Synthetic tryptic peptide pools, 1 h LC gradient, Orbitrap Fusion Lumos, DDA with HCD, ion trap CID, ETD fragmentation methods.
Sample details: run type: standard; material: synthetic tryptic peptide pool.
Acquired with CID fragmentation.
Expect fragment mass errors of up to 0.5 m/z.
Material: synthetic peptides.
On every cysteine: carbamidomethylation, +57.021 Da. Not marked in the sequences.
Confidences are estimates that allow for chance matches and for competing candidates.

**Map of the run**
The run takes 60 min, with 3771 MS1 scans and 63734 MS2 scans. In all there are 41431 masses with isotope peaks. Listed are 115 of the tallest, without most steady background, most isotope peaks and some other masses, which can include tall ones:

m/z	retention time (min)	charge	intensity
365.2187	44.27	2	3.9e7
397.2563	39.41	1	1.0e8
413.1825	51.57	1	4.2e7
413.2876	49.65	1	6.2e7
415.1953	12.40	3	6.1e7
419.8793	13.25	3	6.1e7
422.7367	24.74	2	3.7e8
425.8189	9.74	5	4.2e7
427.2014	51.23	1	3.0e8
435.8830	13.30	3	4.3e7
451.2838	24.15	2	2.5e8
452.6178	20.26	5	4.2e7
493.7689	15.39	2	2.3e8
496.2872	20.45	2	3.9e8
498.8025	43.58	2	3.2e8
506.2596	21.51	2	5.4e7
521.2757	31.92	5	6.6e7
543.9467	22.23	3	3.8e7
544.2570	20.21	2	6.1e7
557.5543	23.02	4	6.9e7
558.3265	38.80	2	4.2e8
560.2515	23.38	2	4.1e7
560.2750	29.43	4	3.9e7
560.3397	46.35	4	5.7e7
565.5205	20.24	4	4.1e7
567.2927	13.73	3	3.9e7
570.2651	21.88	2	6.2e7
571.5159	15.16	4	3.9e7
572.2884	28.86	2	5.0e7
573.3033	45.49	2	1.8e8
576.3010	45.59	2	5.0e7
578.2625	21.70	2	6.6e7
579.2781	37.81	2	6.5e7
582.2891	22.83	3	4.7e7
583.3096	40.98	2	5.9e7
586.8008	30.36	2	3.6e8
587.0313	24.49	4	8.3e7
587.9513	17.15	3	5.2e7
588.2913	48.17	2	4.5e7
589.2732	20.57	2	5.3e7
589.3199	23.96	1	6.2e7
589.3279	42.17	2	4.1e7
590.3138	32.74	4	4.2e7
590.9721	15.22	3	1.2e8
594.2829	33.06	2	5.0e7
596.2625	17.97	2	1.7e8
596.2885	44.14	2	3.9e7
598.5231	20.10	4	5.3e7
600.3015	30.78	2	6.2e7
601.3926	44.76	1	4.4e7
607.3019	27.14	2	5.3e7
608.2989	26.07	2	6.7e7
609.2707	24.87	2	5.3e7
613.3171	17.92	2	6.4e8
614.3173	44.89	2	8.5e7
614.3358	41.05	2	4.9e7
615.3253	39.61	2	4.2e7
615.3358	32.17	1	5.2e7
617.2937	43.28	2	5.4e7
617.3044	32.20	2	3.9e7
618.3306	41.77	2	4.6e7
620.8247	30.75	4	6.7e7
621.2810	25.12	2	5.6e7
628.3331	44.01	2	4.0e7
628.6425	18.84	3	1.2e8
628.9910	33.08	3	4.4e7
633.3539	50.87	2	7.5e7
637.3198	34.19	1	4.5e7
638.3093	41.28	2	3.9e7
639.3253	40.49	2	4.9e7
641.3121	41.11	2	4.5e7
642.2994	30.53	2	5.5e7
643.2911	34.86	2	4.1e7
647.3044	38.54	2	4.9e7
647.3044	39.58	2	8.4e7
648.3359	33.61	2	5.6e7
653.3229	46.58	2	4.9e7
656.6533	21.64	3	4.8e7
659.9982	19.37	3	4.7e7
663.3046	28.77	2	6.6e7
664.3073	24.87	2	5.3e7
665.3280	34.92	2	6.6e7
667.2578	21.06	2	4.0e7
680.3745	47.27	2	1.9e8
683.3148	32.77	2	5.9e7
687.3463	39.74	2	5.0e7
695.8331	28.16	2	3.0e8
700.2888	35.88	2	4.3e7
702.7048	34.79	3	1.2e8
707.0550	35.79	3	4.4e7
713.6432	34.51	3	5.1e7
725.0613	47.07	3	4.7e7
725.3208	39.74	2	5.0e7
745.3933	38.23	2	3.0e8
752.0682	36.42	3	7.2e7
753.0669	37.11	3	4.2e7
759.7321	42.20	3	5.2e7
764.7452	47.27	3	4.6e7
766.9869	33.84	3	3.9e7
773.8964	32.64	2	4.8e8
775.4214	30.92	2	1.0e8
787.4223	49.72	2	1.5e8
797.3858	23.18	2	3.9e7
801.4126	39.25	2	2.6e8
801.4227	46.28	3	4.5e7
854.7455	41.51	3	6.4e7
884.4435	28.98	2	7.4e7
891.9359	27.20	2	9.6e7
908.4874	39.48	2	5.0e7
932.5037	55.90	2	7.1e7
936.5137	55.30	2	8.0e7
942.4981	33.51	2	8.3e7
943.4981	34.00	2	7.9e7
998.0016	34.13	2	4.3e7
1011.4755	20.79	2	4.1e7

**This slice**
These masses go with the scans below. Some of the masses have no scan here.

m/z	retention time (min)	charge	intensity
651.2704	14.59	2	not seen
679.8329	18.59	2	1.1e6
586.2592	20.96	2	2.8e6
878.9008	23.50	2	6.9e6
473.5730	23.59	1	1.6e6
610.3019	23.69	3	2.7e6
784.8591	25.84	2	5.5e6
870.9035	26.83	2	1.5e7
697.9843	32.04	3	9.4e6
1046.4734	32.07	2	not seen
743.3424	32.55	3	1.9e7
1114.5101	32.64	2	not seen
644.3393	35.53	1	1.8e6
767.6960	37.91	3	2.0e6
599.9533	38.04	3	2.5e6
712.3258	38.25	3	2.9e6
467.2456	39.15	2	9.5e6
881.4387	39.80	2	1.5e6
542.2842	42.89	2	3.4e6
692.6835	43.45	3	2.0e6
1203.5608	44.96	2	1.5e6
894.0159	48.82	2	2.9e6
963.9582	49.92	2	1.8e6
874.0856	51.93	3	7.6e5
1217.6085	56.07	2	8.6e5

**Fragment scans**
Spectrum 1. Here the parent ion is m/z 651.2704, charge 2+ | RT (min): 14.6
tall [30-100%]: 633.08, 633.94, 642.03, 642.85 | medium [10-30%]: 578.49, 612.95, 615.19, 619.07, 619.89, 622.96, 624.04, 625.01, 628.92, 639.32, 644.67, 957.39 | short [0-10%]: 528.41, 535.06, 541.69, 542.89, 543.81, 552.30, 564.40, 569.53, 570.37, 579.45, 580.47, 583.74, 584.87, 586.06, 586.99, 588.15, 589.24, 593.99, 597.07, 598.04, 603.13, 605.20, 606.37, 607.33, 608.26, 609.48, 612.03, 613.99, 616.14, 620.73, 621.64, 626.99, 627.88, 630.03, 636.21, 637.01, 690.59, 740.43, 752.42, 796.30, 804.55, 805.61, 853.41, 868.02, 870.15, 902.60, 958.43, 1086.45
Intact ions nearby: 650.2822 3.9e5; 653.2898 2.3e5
Shortlist:
1. NTESSCDLM[Oxidation]TK	high, 98%
Identified fragments: 957.39 is y8, 1086.45 is y9 +E, 605.20 is y5-H2O, 642.03 is parent-H2O 2+, 958.43 is y8 isotope

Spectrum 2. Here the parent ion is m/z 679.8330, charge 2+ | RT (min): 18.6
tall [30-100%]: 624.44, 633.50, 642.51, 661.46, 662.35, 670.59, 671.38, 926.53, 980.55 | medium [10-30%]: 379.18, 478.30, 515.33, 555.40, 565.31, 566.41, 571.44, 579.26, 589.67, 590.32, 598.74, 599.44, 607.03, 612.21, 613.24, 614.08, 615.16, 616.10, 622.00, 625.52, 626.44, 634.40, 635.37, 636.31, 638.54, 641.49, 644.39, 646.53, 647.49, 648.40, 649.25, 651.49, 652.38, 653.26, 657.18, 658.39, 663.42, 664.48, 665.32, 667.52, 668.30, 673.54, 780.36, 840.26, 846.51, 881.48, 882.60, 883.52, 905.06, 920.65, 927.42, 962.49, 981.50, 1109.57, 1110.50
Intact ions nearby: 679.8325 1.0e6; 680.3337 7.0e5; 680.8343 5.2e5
Shortlist:
1. VHIQSSQTVESSG	high, 99%
Identified fragments: 379.18 is y4, 579.26 is y6 +TV, 565.31 is b5, 652.38 is b6 +S, 780.36 is b7 +Q, 980.55 is b9 +TV, 1109.57 is b10 +E, 642.51 is b12 2+ +SS, 962.49 is b9-H2O, 478.30 is b4 or y5, 881.48 is b8 or y9, 670.59 is parent-H2O 2+, 981.50 is b9 isotope, 1110.50 is b10 isotope

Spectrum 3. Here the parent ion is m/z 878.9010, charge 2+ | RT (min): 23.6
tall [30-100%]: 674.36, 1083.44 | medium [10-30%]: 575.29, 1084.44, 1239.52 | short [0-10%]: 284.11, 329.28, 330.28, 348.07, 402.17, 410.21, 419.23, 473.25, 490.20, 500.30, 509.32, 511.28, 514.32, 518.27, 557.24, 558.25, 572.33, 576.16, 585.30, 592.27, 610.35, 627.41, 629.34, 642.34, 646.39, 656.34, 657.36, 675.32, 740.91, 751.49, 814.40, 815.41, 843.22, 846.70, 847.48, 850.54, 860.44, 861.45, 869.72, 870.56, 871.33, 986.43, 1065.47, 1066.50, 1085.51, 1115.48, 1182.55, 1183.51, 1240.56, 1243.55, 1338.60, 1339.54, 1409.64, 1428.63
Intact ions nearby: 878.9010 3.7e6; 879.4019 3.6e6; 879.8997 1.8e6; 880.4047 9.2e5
Shortlist:
1. M[Oxidation]EAAVGVPDGGDQGGAGPR	high, 99%
Identified fragments: 642.34 is y7, 814.40 is y9 +GD, 871.33 is y10 +G, 1083.44 is y12 +PD, 1182.55 is y13 +V, 1239.52 is y14 +G, 1338.60 is y15 +V, 1409.64 is y16 +A, 348.07 is b3 +M[Oxidation]EA, 419.23 is b4 +A, 518.27 is b5 +V, 575.29 is b6 +G, 674.36 is b7 +V, 1115.48 is b12, 1243.55 is b13 +Q, 1428.63 is b16 +GGA, 1065.47 is y12-H2O, 557.24 is b6-H2O, 656.34 is b7-H2O, 646.39 is a7, 576.16 is b6 isotope, 657.36 is b7-H2O isotope, 675.32 is b7 isotope, 1084.44 is y12 isotope, 1183.51 is y13 isotope, 1240.56 is y14 isotope

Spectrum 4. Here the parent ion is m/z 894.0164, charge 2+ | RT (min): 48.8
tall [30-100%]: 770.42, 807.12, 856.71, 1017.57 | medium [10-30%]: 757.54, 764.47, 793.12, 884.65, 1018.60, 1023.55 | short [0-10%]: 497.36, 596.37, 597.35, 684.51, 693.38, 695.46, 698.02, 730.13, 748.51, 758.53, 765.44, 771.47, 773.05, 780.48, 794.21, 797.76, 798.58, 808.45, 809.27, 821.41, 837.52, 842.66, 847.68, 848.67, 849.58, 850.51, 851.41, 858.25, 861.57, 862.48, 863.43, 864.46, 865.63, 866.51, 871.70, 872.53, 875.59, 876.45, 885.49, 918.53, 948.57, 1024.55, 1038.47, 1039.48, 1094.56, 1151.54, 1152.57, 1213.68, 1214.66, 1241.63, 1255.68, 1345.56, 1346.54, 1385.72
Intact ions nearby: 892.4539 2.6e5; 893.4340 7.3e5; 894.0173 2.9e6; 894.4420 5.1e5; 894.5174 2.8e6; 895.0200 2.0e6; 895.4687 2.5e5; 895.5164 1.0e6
Shortlist:
1. VHPLVFAPGVPVTAQVVG	high, 99%
Identified fragments: 770.42 is y8, 1023.55 is y11 +PGV, 1094.56 is y12 +A, 1241.63 is y13 +F, 693.38 is b6, 764.47 is b7 +A, 861.57 is b8 +P, 918.53 is b9 +G, 1017.57 is b10 +V, 1213.68 is b12 +PV, 1385.72 is b14 +TA, 757.54 is b15 2+ +Q, 807.12 is b16 2+ +V, 856.71 is b17 2+ +V, 851.41 is y9-H2O, 884.65 is parent-H2O 2+, 765.44 is b7 isotope, 771.47 is y8 isotope, 1018.60 is b10 isotope, 1024.55 is y11 isotope, 1214.66 is b12 isotope

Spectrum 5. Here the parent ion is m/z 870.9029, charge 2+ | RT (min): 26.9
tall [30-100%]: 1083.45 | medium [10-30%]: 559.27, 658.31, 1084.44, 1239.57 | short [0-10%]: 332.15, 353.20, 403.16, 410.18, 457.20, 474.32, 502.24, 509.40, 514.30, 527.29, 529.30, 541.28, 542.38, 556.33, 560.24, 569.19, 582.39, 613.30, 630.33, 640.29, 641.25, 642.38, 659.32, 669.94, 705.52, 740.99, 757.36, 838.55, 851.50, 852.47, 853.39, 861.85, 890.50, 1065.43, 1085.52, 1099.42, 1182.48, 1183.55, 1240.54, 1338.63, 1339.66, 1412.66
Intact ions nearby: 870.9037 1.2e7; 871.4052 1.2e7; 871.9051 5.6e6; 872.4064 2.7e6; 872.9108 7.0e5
Relative to scan 3, the neutral mass is about 16.00 Da lighter. Shared peaks include that scan's y7, y12, y13, y14 and y15. Shifted by that mass: that scan's b3 to 332.15, b5 to 502.24, b6 to 559.27, b7 to 658.31.
Shortlist:
1. MEAAVGVPDGGDQGGAGPR	high, 99%
Identified fragments: 514.30 is y6, 642.38 is y7 +Q, 757.36 is y8 +D, 1083.45 is y12, 542.38 is y12 2+, 1182.48 is y13 +V, 1239.57 is y14 +G, 1338.63 is y15 +V, 669.94 is y15 2+, 705.52 is y16 2+ +A, 740.99 is y17 2+ +A, 332.15 is b3 +MEA, 502.24 is b5 +AV, 559.27 is b6 +G, 658.31 is b7 +V, 541.28 is b6-H2O, 640.29 is b7-H2O, 630.33 is a7, 861.85 is parent-H2O 2+, 560.24 is b6 isotope, 641.25 is b7-H2O isotope, 659.32 is b7 isotope, 1084.44 is y12 isotope, 1183.55 is y13 isotope, 1240.54 is y14 isotope, 1339.66 is y15 isotope

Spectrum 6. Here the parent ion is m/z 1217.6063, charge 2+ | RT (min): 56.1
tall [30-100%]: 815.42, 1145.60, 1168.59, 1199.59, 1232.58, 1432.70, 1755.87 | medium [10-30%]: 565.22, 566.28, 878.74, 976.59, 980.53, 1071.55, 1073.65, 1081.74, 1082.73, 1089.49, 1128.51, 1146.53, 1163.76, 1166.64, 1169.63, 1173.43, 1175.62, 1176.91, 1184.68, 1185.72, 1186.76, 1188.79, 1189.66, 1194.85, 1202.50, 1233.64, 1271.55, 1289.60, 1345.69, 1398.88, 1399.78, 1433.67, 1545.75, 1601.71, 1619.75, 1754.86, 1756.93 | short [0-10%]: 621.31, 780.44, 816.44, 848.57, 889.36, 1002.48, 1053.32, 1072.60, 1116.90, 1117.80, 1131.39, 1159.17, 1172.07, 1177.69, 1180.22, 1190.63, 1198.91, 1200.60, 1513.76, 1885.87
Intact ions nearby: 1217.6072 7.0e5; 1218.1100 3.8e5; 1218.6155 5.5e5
Shortlist:
1. SWLQDCVLSLSPTNDLM[Oxidation]VIAR	fairly high, 90%
Identified fragments: 1145.60 is y10, 1232.58 is y11 +S, 1345.69 is y12 +L, 1432.70 is y13 +S, 1545.75 is y14 +L, 889.36 is b7, 1002.48 is b8 +L, 1089.49 is b9 +S, 1202.50 is b10 +L, 1289.60 is b11 +S, 1601.71 is b14 +PTN, 815.42 is y7-H2O, 1128.51 is y10-NH3, 1071.55 is b9-H2O, 1271.55 is b11-H2O, 816.44 is y7-H2O isotope, 1072.60 is b9-H2O isotope, 1146.53 is y10 isotope, 1233.64 is y11 isotope, 1433.67 is y13 isotope

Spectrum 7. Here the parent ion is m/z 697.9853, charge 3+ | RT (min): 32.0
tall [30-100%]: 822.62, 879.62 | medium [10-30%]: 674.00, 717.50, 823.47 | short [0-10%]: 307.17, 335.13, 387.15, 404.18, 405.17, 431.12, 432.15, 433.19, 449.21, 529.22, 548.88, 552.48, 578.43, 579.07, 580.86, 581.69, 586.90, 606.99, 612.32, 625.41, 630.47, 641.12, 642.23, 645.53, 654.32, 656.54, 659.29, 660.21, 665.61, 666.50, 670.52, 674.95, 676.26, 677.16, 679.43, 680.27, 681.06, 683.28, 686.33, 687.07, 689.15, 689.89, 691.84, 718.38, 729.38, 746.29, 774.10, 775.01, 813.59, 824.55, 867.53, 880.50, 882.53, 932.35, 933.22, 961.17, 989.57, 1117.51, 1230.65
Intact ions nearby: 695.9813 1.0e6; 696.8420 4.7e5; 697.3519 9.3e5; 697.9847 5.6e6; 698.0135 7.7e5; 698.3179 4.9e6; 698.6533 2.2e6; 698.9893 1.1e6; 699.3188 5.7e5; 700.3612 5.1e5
Shortlist:
1. GGGYNPLSGEGGGACSWRPGR	high, 99%
Identified fragments: 645.53 is y12 2+, 674.00 is y13 2+ +G, 717.50 is y14 2+ +S, 774.10 is y15 2+ +L, 822.62 is y16 2+ +P, 879.62 is y17 2+ +N, 449.21 is b5, 746.29 is b8 +PLS, 432.15 is b5-NH3, 642.23 is b7-NH3, 307.17 is a4, 433.19 is b5-NH3 isotope

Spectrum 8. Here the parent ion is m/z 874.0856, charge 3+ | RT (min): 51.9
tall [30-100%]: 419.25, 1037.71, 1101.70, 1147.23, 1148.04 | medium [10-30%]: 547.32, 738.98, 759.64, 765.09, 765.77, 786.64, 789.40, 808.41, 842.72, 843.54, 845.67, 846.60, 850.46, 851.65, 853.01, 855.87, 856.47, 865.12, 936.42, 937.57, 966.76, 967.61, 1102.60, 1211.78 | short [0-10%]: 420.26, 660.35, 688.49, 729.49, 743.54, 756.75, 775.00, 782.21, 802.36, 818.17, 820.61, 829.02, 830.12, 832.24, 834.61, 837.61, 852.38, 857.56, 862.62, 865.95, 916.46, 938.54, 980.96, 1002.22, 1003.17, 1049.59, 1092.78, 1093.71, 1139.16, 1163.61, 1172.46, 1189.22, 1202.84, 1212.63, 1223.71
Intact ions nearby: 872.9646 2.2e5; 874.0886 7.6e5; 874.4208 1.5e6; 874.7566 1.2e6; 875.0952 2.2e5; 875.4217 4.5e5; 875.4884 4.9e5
Shortlist:
1. VVEPGEQEHSFAFNIM[Oxidation]EIQPFR	high, 99%
Identified fragments: 419.25 is y3 +PFR, 547.32 is y4 +Q, 660.35 is y5 +I, 789.40 is y6 +E, 936.42 is y7 +M[Oxidation], 1049.59 is y8 +I, 1163.61 is y9 +N, 808.41 is y13 2+, 1147.23 is y19 2+, 1211.78 is y20 2+ +E, 729.49 is b13 2+, 786.64 is b14 2+ +N, 916.46 is b16 2+ +IM[Oxidation], 980.96 is b17 2+ +E, 1037.71 is b18 2+ +I, 1101.70 is b19 2+ +Q, 1223.71 is b21 2+ +PF, 850.46 is b8-H2O, 765.09 is y12 2+ or y19 3+, 420.26 is y3 isotope, 937.57 is y7 isotope

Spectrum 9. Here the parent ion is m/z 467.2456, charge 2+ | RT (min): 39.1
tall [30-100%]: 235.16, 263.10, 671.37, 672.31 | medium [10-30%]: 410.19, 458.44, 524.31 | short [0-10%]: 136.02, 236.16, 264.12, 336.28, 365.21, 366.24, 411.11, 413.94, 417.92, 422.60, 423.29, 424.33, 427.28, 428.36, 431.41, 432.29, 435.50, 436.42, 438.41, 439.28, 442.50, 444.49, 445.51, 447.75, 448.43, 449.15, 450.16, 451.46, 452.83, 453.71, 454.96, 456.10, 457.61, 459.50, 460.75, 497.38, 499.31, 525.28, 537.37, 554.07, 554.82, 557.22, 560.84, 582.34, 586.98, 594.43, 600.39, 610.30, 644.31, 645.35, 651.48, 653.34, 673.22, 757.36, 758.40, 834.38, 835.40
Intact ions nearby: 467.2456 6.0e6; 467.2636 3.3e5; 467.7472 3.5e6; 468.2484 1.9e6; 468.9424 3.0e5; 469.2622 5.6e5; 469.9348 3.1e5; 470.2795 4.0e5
Shortlist:
1. VYFPHLSA	high, 99%
Identified fragments: 427.28 is y4, 524.31 is y5 +P, 671.37 is y6 +F, 336.28 is y6 2+, 834.38 is y7 +Y, 263.10 is b2 +VY, 410.19 is b3 +F, 644.31 is b5 +PH, 757.36 is b6 +L, 235.16 is a2, 458.44 is parent-H2O 2+, 136.02 is imm(Y), 411.11 is b3 isotope, 428.36 is y4 isotope, 525.28 is y5 isotope, 645.35 is b5 isotope, 672.31 is y6 isotope, 758.40 is b6 isotope, 835.40 is y7 isotope

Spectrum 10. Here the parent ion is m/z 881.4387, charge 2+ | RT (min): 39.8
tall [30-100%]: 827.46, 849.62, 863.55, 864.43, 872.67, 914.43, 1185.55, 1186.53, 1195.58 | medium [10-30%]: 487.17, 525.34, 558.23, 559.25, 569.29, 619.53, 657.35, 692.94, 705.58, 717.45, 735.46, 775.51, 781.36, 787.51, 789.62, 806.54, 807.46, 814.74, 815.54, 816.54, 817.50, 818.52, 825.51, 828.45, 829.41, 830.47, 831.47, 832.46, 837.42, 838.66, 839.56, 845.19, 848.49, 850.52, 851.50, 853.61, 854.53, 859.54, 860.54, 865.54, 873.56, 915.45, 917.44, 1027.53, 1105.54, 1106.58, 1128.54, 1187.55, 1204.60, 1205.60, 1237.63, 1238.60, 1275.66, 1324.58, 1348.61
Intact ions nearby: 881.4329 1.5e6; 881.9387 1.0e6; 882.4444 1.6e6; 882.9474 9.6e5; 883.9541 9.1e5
Shortlist:
1. LAQTYGTLSGLVASHED	high, 99%
Identified fragments: 487.17 is y4, 558.23 is y5 +A, 657.35 is y6 +V, 827.46 is y8 +GL, 914.43 is y9 +S, 1027.53 is y10 +L, 1128.54 is y11 +T, 1185.55 is y12 +G, 1348.61 is y13 +Y, 789.62 is y15 2+ +QT, 735.46 is b7, 848.49 is b8 +L, 1105.54 is b11 +SGL, 1204.60 is b12 +V, 1275.66 is b13 +A, 717.45 is b7-H2O, 830.47 is b8-H2O, 917.44 is b9-H2O, 872.67 is parent-H2O 2+, 828.45 is y8 isotope, 915.45 is y9 isotope, 1106.58 is b11 isotope, 1186.53 is y12 isotope, 1205.60 is b12 isotope

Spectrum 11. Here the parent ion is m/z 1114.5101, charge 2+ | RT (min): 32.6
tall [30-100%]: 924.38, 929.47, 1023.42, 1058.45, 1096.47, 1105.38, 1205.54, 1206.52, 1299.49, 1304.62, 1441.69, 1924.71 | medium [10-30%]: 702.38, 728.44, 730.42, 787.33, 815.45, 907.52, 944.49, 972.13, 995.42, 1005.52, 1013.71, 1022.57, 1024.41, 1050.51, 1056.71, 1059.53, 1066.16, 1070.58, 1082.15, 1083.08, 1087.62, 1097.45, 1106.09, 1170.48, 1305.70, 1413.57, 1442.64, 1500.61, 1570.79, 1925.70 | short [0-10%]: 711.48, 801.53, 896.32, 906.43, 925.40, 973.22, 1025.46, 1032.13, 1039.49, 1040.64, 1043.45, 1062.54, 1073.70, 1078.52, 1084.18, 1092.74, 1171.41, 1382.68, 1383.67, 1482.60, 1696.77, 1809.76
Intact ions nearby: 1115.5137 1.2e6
Shortlist:
1. PSTEGGEEHVFENSPVLDER	high, 99%
Identified fragments: 728.44 is y6, 815.45 is y7 +S, 929.47 is y8 +N, 1058.45 is y9 +E, 1205.54 is y10 +F, 1304.62 is y11 +V, 1441.69 is y12 +H, 1570.79 is y13 +E, 907.52 is y16 2+ +GGE, 972.13 is y17 2+ +E, 1022.57 is y18 2+ +T, 1066.16 is y19 2+ +S, 787.33 is b8, 924.38 is b9 +H, 1023.42 is b10 +V, 1170.48 is b11 +F, 1299.49 is b12 +E, 1413.57 is b13 +N, 1500.61 is b14 +S, 1696.77 is b16 +PV, 1809.76 is b17 +L, 1924.71 is b18 +D, 906.43 is b9-H2O, 1482.60 is b14-H2O, 896.32 is a9, 995.42 is a10, 1105.38 is parent-H2O 2+, 925.40 is b9 isotope, 1024.41 is b10 isotope, 1059.53 is y9 isotope, 1171.41 is b11 isotope, 1206.52 is y10 isotope, 1305.70 is y11 isotope, 1442.64 is y12 isotope, 1925.70 is b18 isotope

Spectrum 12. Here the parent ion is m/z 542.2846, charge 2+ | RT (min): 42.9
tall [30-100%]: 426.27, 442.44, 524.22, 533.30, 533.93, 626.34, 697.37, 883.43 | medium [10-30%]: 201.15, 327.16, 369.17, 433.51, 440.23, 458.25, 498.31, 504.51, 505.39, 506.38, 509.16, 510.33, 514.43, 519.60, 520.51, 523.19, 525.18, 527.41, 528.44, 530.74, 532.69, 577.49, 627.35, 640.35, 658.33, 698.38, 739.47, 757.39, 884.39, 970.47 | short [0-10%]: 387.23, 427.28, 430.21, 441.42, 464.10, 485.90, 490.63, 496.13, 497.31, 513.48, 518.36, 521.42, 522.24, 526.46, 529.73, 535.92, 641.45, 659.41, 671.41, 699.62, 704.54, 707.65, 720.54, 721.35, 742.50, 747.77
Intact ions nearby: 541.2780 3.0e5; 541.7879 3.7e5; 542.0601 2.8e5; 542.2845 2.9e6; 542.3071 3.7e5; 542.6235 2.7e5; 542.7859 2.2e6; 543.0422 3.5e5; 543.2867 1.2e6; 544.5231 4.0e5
Shortlist:
1. LSWASLVHGGG	high, 99%
Identified fragments: 327.16 is y4, 426.27 is y5 +V, 626.34 is y7 +SL, 697.37 is y8 +A, 883.43 is y9 +W, 442.44 is y9 2+, 970.47 is y10 +S, 485.90 is y10 2+, 201.15 is b2 +LS, 387.23 is b3 +W, 458.25 is b4 +A, 658.33 is b6 +SL, 757.39 is b7 +V, 369.17 is b3-H2O, 440.23 is b4-H2O, 640.35 is b6-H2O, 739.47 is b7-H2O, 430.21 is a4, 533.30 is parent-H2O 2+, 427.28 is y5 isotope, 627.35 is y7 isotope, 659.41 is b6 isotope, 698.38 is y8 isotope, 884.39 is y9 isotope

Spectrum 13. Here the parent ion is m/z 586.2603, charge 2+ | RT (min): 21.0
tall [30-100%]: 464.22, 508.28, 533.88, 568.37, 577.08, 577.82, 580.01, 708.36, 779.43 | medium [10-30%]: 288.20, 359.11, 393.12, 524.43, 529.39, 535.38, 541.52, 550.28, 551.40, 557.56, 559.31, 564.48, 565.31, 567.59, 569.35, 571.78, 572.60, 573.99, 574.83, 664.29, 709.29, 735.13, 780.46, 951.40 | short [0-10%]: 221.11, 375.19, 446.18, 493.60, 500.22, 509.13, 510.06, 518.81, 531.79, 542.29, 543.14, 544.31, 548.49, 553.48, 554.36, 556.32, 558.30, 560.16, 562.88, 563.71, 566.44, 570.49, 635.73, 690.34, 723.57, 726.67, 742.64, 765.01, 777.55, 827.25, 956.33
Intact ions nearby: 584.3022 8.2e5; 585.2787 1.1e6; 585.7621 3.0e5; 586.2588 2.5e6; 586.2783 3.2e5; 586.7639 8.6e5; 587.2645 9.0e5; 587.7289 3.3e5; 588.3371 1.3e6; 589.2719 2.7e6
Shortlist:
1. SKEYSIAGDDS	high, 99%
Identified fragments: 221.11 is y2 +DS, 393.12 is y4 +GD, 464.22 is y5 +A, 664.29 is y7 +SI, 827.25 is y8 +Y, 956.33 is y9 +E, 508.28 is b4, 708.36 is b6 +SI, 779.43 is b7 +A, 951.40 is b9 +GD, 446.18 is y5-H2O, 690.34 is b6-H2O, 533.88 is b10 2+ or y10-H2O 2+, 509.13 is b4 isotope, 709.29 is b6 isotope, 780.46 is b7 isotope

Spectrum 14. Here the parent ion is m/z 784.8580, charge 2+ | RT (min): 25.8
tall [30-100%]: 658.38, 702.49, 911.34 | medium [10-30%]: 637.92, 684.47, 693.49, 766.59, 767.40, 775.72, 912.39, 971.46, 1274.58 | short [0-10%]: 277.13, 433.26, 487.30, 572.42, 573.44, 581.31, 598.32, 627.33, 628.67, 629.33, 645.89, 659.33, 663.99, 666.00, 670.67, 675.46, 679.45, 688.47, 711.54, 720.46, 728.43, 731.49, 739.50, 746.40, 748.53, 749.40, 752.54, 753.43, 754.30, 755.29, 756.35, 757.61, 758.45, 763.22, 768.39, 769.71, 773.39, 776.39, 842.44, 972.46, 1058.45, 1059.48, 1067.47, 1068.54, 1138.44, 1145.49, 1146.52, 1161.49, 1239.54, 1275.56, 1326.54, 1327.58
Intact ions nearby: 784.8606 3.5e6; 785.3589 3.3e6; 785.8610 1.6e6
Shortlist:
1. LESTARPSESSEEF	high, 99%
Identified fragments: 598.32 is y5, 911.34 is y8 +PSE, 1067.47 is y9 +R, 1138.44 is y10 +A, 1239.54 is y11 +T, 1326.54 is y12 +S, 728.43 is y13 2+ +E, 658.38 is b6, 755.29 is b7 +P, 842.44 is b8 +S, 971.46 is b9 +E, 1058.45 is b10 +S, 1145.49 is b11 +S, 1274.58 is b12 +E, 637.92 is b12 2+, 702.49 is b13 2+ +E, 277.13 is y2-H2O, 693.49 is b13-H2O 2+, 775.72 is parent-H2O 2+, 659.33 is b6 isotope, 912.39 is y8 isotope, 972.46 is b9 isotope, 1059.48 is b10 isotope, 1068.54 is y9 isotope, 1146.52 is b11 isotope, 1275.56 is b12 isotope, 1327.58 is y12 isotope

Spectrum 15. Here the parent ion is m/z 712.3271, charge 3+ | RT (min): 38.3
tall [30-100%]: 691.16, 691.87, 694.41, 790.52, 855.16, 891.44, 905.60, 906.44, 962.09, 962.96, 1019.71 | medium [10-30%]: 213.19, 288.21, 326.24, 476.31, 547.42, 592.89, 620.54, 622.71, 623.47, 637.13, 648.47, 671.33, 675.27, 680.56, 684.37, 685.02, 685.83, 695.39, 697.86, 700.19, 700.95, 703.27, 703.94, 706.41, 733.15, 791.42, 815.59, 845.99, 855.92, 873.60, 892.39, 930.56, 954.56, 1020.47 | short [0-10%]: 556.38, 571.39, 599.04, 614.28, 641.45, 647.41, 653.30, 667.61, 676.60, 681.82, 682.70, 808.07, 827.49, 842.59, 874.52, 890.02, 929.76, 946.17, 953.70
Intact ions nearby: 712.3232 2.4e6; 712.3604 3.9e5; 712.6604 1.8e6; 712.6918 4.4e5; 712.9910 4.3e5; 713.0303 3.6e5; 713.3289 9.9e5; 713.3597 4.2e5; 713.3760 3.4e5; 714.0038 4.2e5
Shortlist:
1. PDITEDCYLHPNILCM[Oxidation]K	high, 99%
Identified fragments: 891.44 is y7, 571.39 is y9 2+ +LH, 733.15 is y11 2+ +CY, 790.52 is y12 2+ +D, 855.16 is y13 2+ +E, 905.60 is y14 2+ +T, 962.09 is y15 2+ +I, 1019.71 is y16 2+ +D, 213.19 is b2 +PD, 326.24 is b3 +I, 556.38 is b5 +TE, 622.71 is b10 2+, 653.30 is b6-H2O or y10 2+, 671.33 is b6 or b11 2+, 706.41 is parent-H2O 3+, 892.39 is y7 isotope

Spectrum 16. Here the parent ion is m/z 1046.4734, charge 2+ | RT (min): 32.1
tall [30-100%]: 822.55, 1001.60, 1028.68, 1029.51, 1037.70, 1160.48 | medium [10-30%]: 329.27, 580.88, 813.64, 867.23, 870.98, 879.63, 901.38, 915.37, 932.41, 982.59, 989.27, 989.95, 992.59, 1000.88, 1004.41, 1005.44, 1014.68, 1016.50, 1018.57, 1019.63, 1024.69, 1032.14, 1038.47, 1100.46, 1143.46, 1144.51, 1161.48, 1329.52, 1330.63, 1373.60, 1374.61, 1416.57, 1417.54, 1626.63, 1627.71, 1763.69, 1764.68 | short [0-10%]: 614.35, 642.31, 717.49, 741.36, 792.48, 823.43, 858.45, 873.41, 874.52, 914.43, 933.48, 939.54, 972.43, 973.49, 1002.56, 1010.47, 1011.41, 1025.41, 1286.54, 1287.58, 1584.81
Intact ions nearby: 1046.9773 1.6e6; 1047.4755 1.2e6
Same neutral mass as scan 7, at another charge and at about the same time. Recurring here: scan 7's y14 2+, y16 2+ and y17 2+.
Shortlist:
1. GGGYNPLSGEGGGACSWRPGR	fairly high, 90%
Identified fragments: 329.27 is y3 +PGR, 1160.48 is y11, 580.88 is y11 2+, 717.49 is y14 2+ +SGE, 822.55 is y16 2+ +PL, 879.63 is y17 2+ +N, 932.41 is b10, 1763.69 is b18, 741.36 is y6-NH3, 901.38 is y7-NH3, 1143.46 is y11-NH3, 1329.52 is y13-NH3, 1416.57 is y14-NH3, 1626.63 is y16-NH3, 642.31 is b7-NH3, 914.43 is b10-H2O, 915.37 is b10-NH3, 873.41 is b18-H2O 2+, 972.43 is y8-NH3 or b11-NH3, 989.27 is b11 or y8, 1037.70 is parent-H2O 2+, 933.48 is b10 isotope, 1144.51 is y11-NH3 isotope, 1161.48 is y11 isotope, 1330.63 is y13-NH3 isotope, 1417.54 is y14-NH3 isotope, 1627.71 is y16-NH3 isotope, 1764.68 is b18 isotope

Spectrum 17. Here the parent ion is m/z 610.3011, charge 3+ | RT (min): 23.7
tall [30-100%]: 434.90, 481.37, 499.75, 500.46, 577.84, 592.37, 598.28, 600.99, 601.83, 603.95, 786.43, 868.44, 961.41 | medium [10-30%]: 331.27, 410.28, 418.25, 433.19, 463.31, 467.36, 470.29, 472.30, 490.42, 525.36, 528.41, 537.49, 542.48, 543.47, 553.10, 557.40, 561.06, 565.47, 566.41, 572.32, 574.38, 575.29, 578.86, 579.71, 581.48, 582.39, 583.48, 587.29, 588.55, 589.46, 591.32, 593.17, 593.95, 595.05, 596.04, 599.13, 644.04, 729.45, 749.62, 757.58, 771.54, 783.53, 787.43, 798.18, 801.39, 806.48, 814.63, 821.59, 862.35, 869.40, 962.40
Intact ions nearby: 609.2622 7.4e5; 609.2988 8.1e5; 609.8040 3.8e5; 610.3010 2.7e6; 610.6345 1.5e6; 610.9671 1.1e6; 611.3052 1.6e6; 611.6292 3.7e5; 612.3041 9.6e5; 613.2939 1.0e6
Shortlist:
1. VSTSHSGSFAPNNPDLAK	high, 99%
Identified fragments: 331.27 is y3 +LAK, 868.44 is y8, 434.90 is y8 2+, 470.29 is y9 2+ +A, 961.41 is b10, 481.37 is b10 2+, 644.04 is b13 2+ +PNN, 806.48 is b16 2+ +PDL, 771.54 is y15 2+ or y7, 869.40 is y8 isotope, 962.40 is b10 isotope

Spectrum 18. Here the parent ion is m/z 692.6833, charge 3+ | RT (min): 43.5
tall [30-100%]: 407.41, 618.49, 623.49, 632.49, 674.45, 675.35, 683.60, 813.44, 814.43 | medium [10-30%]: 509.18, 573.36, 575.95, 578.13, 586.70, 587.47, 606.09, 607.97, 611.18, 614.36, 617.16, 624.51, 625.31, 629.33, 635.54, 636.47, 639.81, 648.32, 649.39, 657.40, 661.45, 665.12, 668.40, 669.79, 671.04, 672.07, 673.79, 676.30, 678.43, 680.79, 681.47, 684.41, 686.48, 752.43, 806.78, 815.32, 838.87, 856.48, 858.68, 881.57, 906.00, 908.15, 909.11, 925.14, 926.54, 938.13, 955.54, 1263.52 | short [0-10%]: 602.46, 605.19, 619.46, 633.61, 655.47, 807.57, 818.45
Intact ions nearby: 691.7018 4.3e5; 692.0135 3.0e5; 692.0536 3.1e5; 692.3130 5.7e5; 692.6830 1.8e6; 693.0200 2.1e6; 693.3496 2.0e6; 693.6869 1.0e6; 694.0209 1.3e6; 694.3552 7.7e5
Shortlist:
1. TTIGHFGFECLPNQLVSR	high, 99%
Identified fragments: 602.46 is y5, 813.44 is y7 +PN, 407.41 is y7 2+, 926.54 is y8 +L, 657.40 is b6, 575.95 is b10 2+, 1263.52 is b11 +L, 632.49 is b11 2+, 680.79 is b12 2+ +P, 858.68 is b15 2+ +NQL, 908.15 is b16 2+ +V, 623.49 is b11-H2O 2+, 814.43 is y7 isotope

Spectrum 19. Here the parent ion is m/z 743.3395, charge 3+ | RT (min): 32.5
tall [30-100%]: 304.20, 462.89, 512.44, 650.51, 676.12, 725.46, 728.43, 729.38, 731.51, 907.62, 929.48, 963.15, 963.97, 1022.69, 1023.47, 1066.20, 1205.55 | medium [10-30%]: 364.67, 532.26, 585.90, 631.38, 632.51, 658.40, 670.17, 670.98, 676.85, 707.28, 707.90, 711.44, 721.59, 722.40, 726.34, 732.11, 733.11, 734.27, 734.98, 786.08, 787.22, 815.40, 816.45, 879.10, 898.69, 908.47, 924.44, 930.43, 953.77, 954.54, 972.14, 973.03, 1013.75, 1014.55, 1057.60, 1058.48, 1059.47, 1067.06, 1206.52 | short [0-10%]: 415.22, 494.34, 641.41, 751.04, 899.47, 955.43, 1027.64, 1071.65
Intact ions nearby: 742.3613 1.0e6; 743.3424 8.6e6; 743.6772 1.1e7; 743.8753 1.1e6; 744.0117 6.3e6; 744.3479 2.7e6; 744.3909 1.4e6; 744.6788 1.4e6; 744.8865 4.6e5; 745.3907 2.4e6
The same neutral mass as scan 11, in a different charge state and at about the same time. Recurring here: that scan's y7, y8, y9, y10, y16 2+, y17 2+, y18 2+ and y19 2+.
Shortlist:
1. PSTEGGEEHVFENSPVLDER	high, 99%
Identified fragments: 304.20 is y2 +ER, 532.26 is y4 +LD, 631.38 is y5 +V, 728.43 is y6 +P, 364.67 is y6 2+, 815.40 is y7 +S, 929.48 is y8 +N, 1058.48 is y9 +E, 1205.55 is y10 +F, 721.59 is y12 2+ +HV, 786.08 is y13 2+ +E, 879.10 is y15 2+ +GE, 907.62 is y16 2+ +G, 972.14 is y17 2+ +E, 1022.69 is y18 2+ +T, 1066.20 is y19 2+ +S, 415.22 is b4, 658.40 is b7 +GGE, 924.44 is b9 +EH, 462.89 is b9 2+, 512.44 is b10 2+ +V, 585.90 is b11 2+ +F, 650.51 is b12 2+ +E, 707.28 is b13 2+ +N, 751.04 is b14 2+ +S, 963.15 is b18 2+, 1027.64 is b19 2+ +E, 641.41 is b12-H2O 2+, 729.38 is y6 isotope, 816.45 is y7 isotope, 930.43 is y8 isotope, 1059.47 is y9 isotope, 1206.52 is y10 isotope

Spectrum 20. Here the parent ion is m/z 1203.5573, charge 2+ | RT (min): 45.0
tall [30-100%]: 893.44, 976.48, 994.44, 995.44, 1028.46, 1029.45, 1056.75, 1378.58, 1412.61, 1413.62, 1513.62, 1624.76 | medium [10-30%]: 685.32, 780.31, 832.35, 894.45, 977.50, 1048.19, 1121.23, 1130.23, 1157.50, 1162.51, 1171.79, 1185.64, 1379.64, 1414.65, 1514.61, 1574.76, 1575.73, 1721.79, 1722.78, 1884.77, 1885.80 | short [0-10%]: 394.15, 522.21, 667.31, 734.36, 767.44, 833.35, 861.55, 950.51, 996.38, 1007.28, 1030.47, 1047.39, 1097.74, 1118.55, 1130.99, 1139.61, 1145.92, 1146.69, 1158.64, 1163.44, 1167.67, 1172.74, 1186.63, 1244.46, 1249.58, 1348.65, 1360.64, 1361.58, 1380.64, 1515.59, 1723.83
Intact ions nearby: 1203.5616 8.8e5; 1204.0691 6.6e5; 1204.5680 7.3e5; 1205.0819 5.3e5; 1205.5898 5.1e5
Shortlist:
1. DPSETHILTPASEPVFYQVM[Oxidation]E	fairly high, 90%
Identified fragments: 394.15 is y3 +VM[Oxidation]E, 522.21 is y4 +Q, 685.32 is y5 +Y, 832.35 is y6 +F, 1028.46 is y8 +PV, 1157.50 is y9 +E, 1244.46 is y10 +S, 1412.61 is y12 +PA, 1513.62 is y13 +T, 1097.74 is y19 2+, 1145.92 is y20 2+ +P, 780.31 is b7, 893.44 is b8 +L, 994.44 is b9 +T, 1162.51 is b11 +PA, 1249.58 is b12 +S, 1378.58 is b13 +E, 1574.76 is b15 +PV, 1721.79 is b16 +F, 1884.77 is b17 +Y, 1056.75 is b19 2+ +QV, 1130.23 is b20 2+ +M[Oxidation], 1139.61 is y9-H2O, 976.48 is b9-H2O, 1360.64 is b13-H2O, 833.35 is y6 isotope, 894.45 is b8 isotope, 977.50 is b9-H2O isotope, 995.44 is b9 isotope, 1029.45 is y8 isotope, 1158.64 is y9 isotope, 1163.44 is b11 isotope, 1361.58 is b13-H2O isotope, 1379.64 is b13 isotope, 1413.62 is y12 isotope, 1514.61 is y13 isotope, 1575.73 is b15 isotope, 1885.80 is b17 isotope

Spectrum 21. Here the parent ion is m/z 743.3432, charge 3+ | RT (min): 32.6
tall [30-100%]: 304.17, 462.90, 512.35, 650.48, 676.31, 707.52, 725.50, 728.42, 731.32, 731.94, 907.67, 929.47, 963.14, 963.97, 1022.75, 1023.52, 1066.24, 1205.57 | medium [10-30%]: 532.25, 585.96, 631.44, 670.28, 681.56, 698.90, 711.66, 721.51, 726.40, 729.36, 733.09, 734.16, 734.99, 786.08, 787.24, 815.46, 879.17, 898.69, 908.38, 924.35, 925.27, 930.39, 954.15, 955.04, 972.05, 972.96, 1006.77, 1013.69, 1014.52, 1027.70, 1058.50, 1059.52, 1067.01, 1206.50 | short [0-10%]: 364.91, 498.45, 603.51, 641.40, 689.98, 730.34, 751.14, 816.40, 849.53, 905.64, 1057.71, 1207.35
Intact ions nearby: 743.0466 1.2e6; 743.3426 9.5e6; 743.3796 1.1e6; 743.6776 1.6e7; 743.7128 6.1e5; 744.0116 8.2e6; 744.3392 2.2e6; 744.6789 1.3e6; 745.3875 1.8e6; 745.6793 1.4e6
The same neutral mass as scan 11, in a different charge state and at about the same time. The peaks in common include that scan's y7, y8, y9, y10, y16 2+, y17 2+, y18 2+ and y19 2+.
Shortlist:
1. PSTEGGEEHVFENSPVLDER	high, 99%
Identified fragments: 304.17 is y2 +ER, 532.25 is y4 +LD, 631.44 is y5 +V, 728.42 is y6 +P, 364.91 is y6 2+, 815.46 is y7 +S, 929.47 is y8 +N, 1058.50 is y9 +E, 1205.57 is y10 +F, 603.51 is y10 2+, 721.51 is y12 2+ +HV, 786.08 is y13 2+ +E, 879.17 is y15 2+ +GE, 907.67 is y16 2+ +G, 972.05 is y17 2+ +E, 1022.75 is y18 2+ +T, 1066.24 is y19 2+ +S, 924.35 is b9, 462.90 is b9 2+, 512.35 is b10 2+ +V, 585.96 is b11 2+ +F, 650.48 is b12 2+ +E, 707.52 is b13 2+ +N, 751.14 is b14 2+ +S, 905.64 is b17 2+ +PVL, 963.14 is b18 2+ +D, 1027.70 is b19 2+ +E, 641.40 is b12-H2O 2+, 954.15 is b18-H2O 2+, 729.36 is y6 isotope, 816.40 is y7 isotope, 925.27 is b9 isotope, 930.39 is y8 isotope, 1059.52 is y9 isotope, 1206.50 is y10 isotope

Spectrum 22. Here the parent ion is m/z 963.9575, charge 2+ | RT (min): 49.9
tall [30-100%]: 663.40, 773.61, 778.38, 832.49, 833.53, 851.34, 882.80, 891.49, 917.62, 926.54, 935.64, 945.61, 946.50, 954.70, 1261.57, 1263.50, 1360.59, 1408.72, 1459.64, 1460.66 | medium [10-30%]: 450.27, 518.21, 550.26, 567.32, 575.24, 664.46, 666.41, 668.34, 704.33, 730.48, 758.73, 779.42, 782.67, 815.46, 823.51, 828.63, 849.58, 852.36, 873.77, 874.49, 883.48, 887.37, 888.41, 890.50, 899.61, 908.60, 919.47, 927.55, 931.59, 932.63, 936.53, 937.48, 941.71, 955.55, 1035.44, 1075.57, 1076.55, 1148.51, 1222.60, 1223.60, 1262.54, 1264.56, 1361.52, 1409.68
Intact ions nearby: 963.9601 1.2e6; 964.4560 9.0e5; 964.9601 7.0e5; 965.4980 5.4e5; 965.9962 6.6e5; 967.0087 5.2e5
Shortlist:
1. SSTGRPDWTCIVVGFTSG	high, 99%
Identified fragments: 567.32 is y6, 666.41 is y7 +V, 887.37 is b8, 1148.51 is b10 +TC, 1261.57 is b11 +I, 1360.59 is b12 +V, 1459.64 is b13 +V, 730.48 is b13 2+, 832.49 is b15 2+ +GF, 926.54 is b17 2+ +TS, 954.70 is parent-H2O 2+, 1262.54 is b11 isotope, 1361.52 is b12 isotope, 1460.66 is b13 isotope

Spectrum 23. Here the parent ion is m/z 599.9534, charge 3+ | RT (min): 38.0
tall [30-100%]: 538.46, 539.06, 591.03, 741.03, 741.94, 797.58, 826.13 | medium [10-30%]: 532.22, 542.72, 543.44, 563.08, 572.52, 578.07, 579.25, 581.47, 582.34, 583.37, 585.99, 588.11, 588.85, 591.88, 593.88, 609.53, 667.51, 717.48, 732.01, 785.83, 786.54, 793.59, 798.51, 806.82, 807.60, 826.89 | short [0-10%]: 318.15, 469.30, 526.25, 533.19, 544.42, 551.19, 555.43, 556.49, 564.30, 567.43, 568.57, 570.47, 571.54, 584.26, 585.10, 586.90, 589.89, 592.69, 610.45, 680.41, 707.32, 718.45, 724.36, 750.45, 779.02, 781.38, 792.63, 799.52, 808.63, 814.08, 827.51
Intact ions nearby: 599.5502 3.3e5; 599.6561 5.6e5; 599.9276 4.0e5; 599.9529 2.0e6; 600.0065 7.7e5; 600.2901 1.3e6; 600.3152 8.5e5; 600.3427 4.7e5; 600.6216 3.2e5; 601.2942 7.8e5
Shortlist:
1. FGIFDGHGGETAAEYVK	high, 99%
Identified fragments: 538.46 is y4, 680.41 is y6 +AA, 781.38 is y7 +T, 581.47 is y11 2+, 667.51 is y13 2+ +DG, 741.03 is y14 2+ +F, 797.58 is y15 2+ +I, 532.22 is y15 3+, 826.13 is y16 2+ +G, 318.15 is b3 +FGI

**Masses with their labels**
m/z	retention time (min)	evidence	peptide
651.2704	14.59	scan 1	NTESSCDLM[Oxidation]TK
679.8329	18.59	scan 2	VHIQSSQTVESSG
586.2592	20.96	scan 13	SKEYSIAGDDS
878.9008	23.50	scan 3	M[Oxidation]EAAVGVPDGGDQGGAGPR
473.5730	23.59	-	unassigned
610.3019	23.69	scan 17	VSTSHSGSFAPNNPDLAK
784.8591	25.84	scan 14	LESTARPSESSEEF
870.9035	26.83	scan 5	MEAAVGVPDGGDQGGAGPR
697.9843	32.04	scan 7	GGGYNPLSGEGGGACSWRPGR
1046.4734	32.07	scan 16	GGGYNPLSGEGGGACSWRPGR
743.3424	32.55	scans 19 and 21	PSTEGGEEHVFENSPVLDER
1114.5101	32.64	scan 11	PSTEGGEEHVFENSPVLDER
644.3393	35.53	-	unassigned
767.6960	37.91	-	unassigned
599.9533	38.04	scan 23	FGIFDGHGGETAAEYVK
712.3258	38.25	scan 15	PDITEDCYLHPNILCM[Oxidation]K
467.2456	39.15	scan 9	VYFPHLSA
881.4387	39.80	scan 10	LAQTYGTLSGLVASHED
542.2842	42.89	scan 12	LSWASLVHGGG
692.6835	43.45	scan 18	TTIGHFGFECLPNQLVSR
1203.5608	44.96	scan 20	DPSETHILTPASEPVFYQVM[Oxidation]E
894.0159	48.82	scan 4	VHPLVFAPGVPVTAQVVG
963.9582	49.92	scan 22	SSTGRPDWTCIVVGFTSG
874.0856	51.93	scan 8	VVEPGEQEHSFAFNIM[Oxidation]EIQPFR
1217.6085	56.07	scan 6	SWLQDCVLSLSPTNDLM[Oxidation]VIAR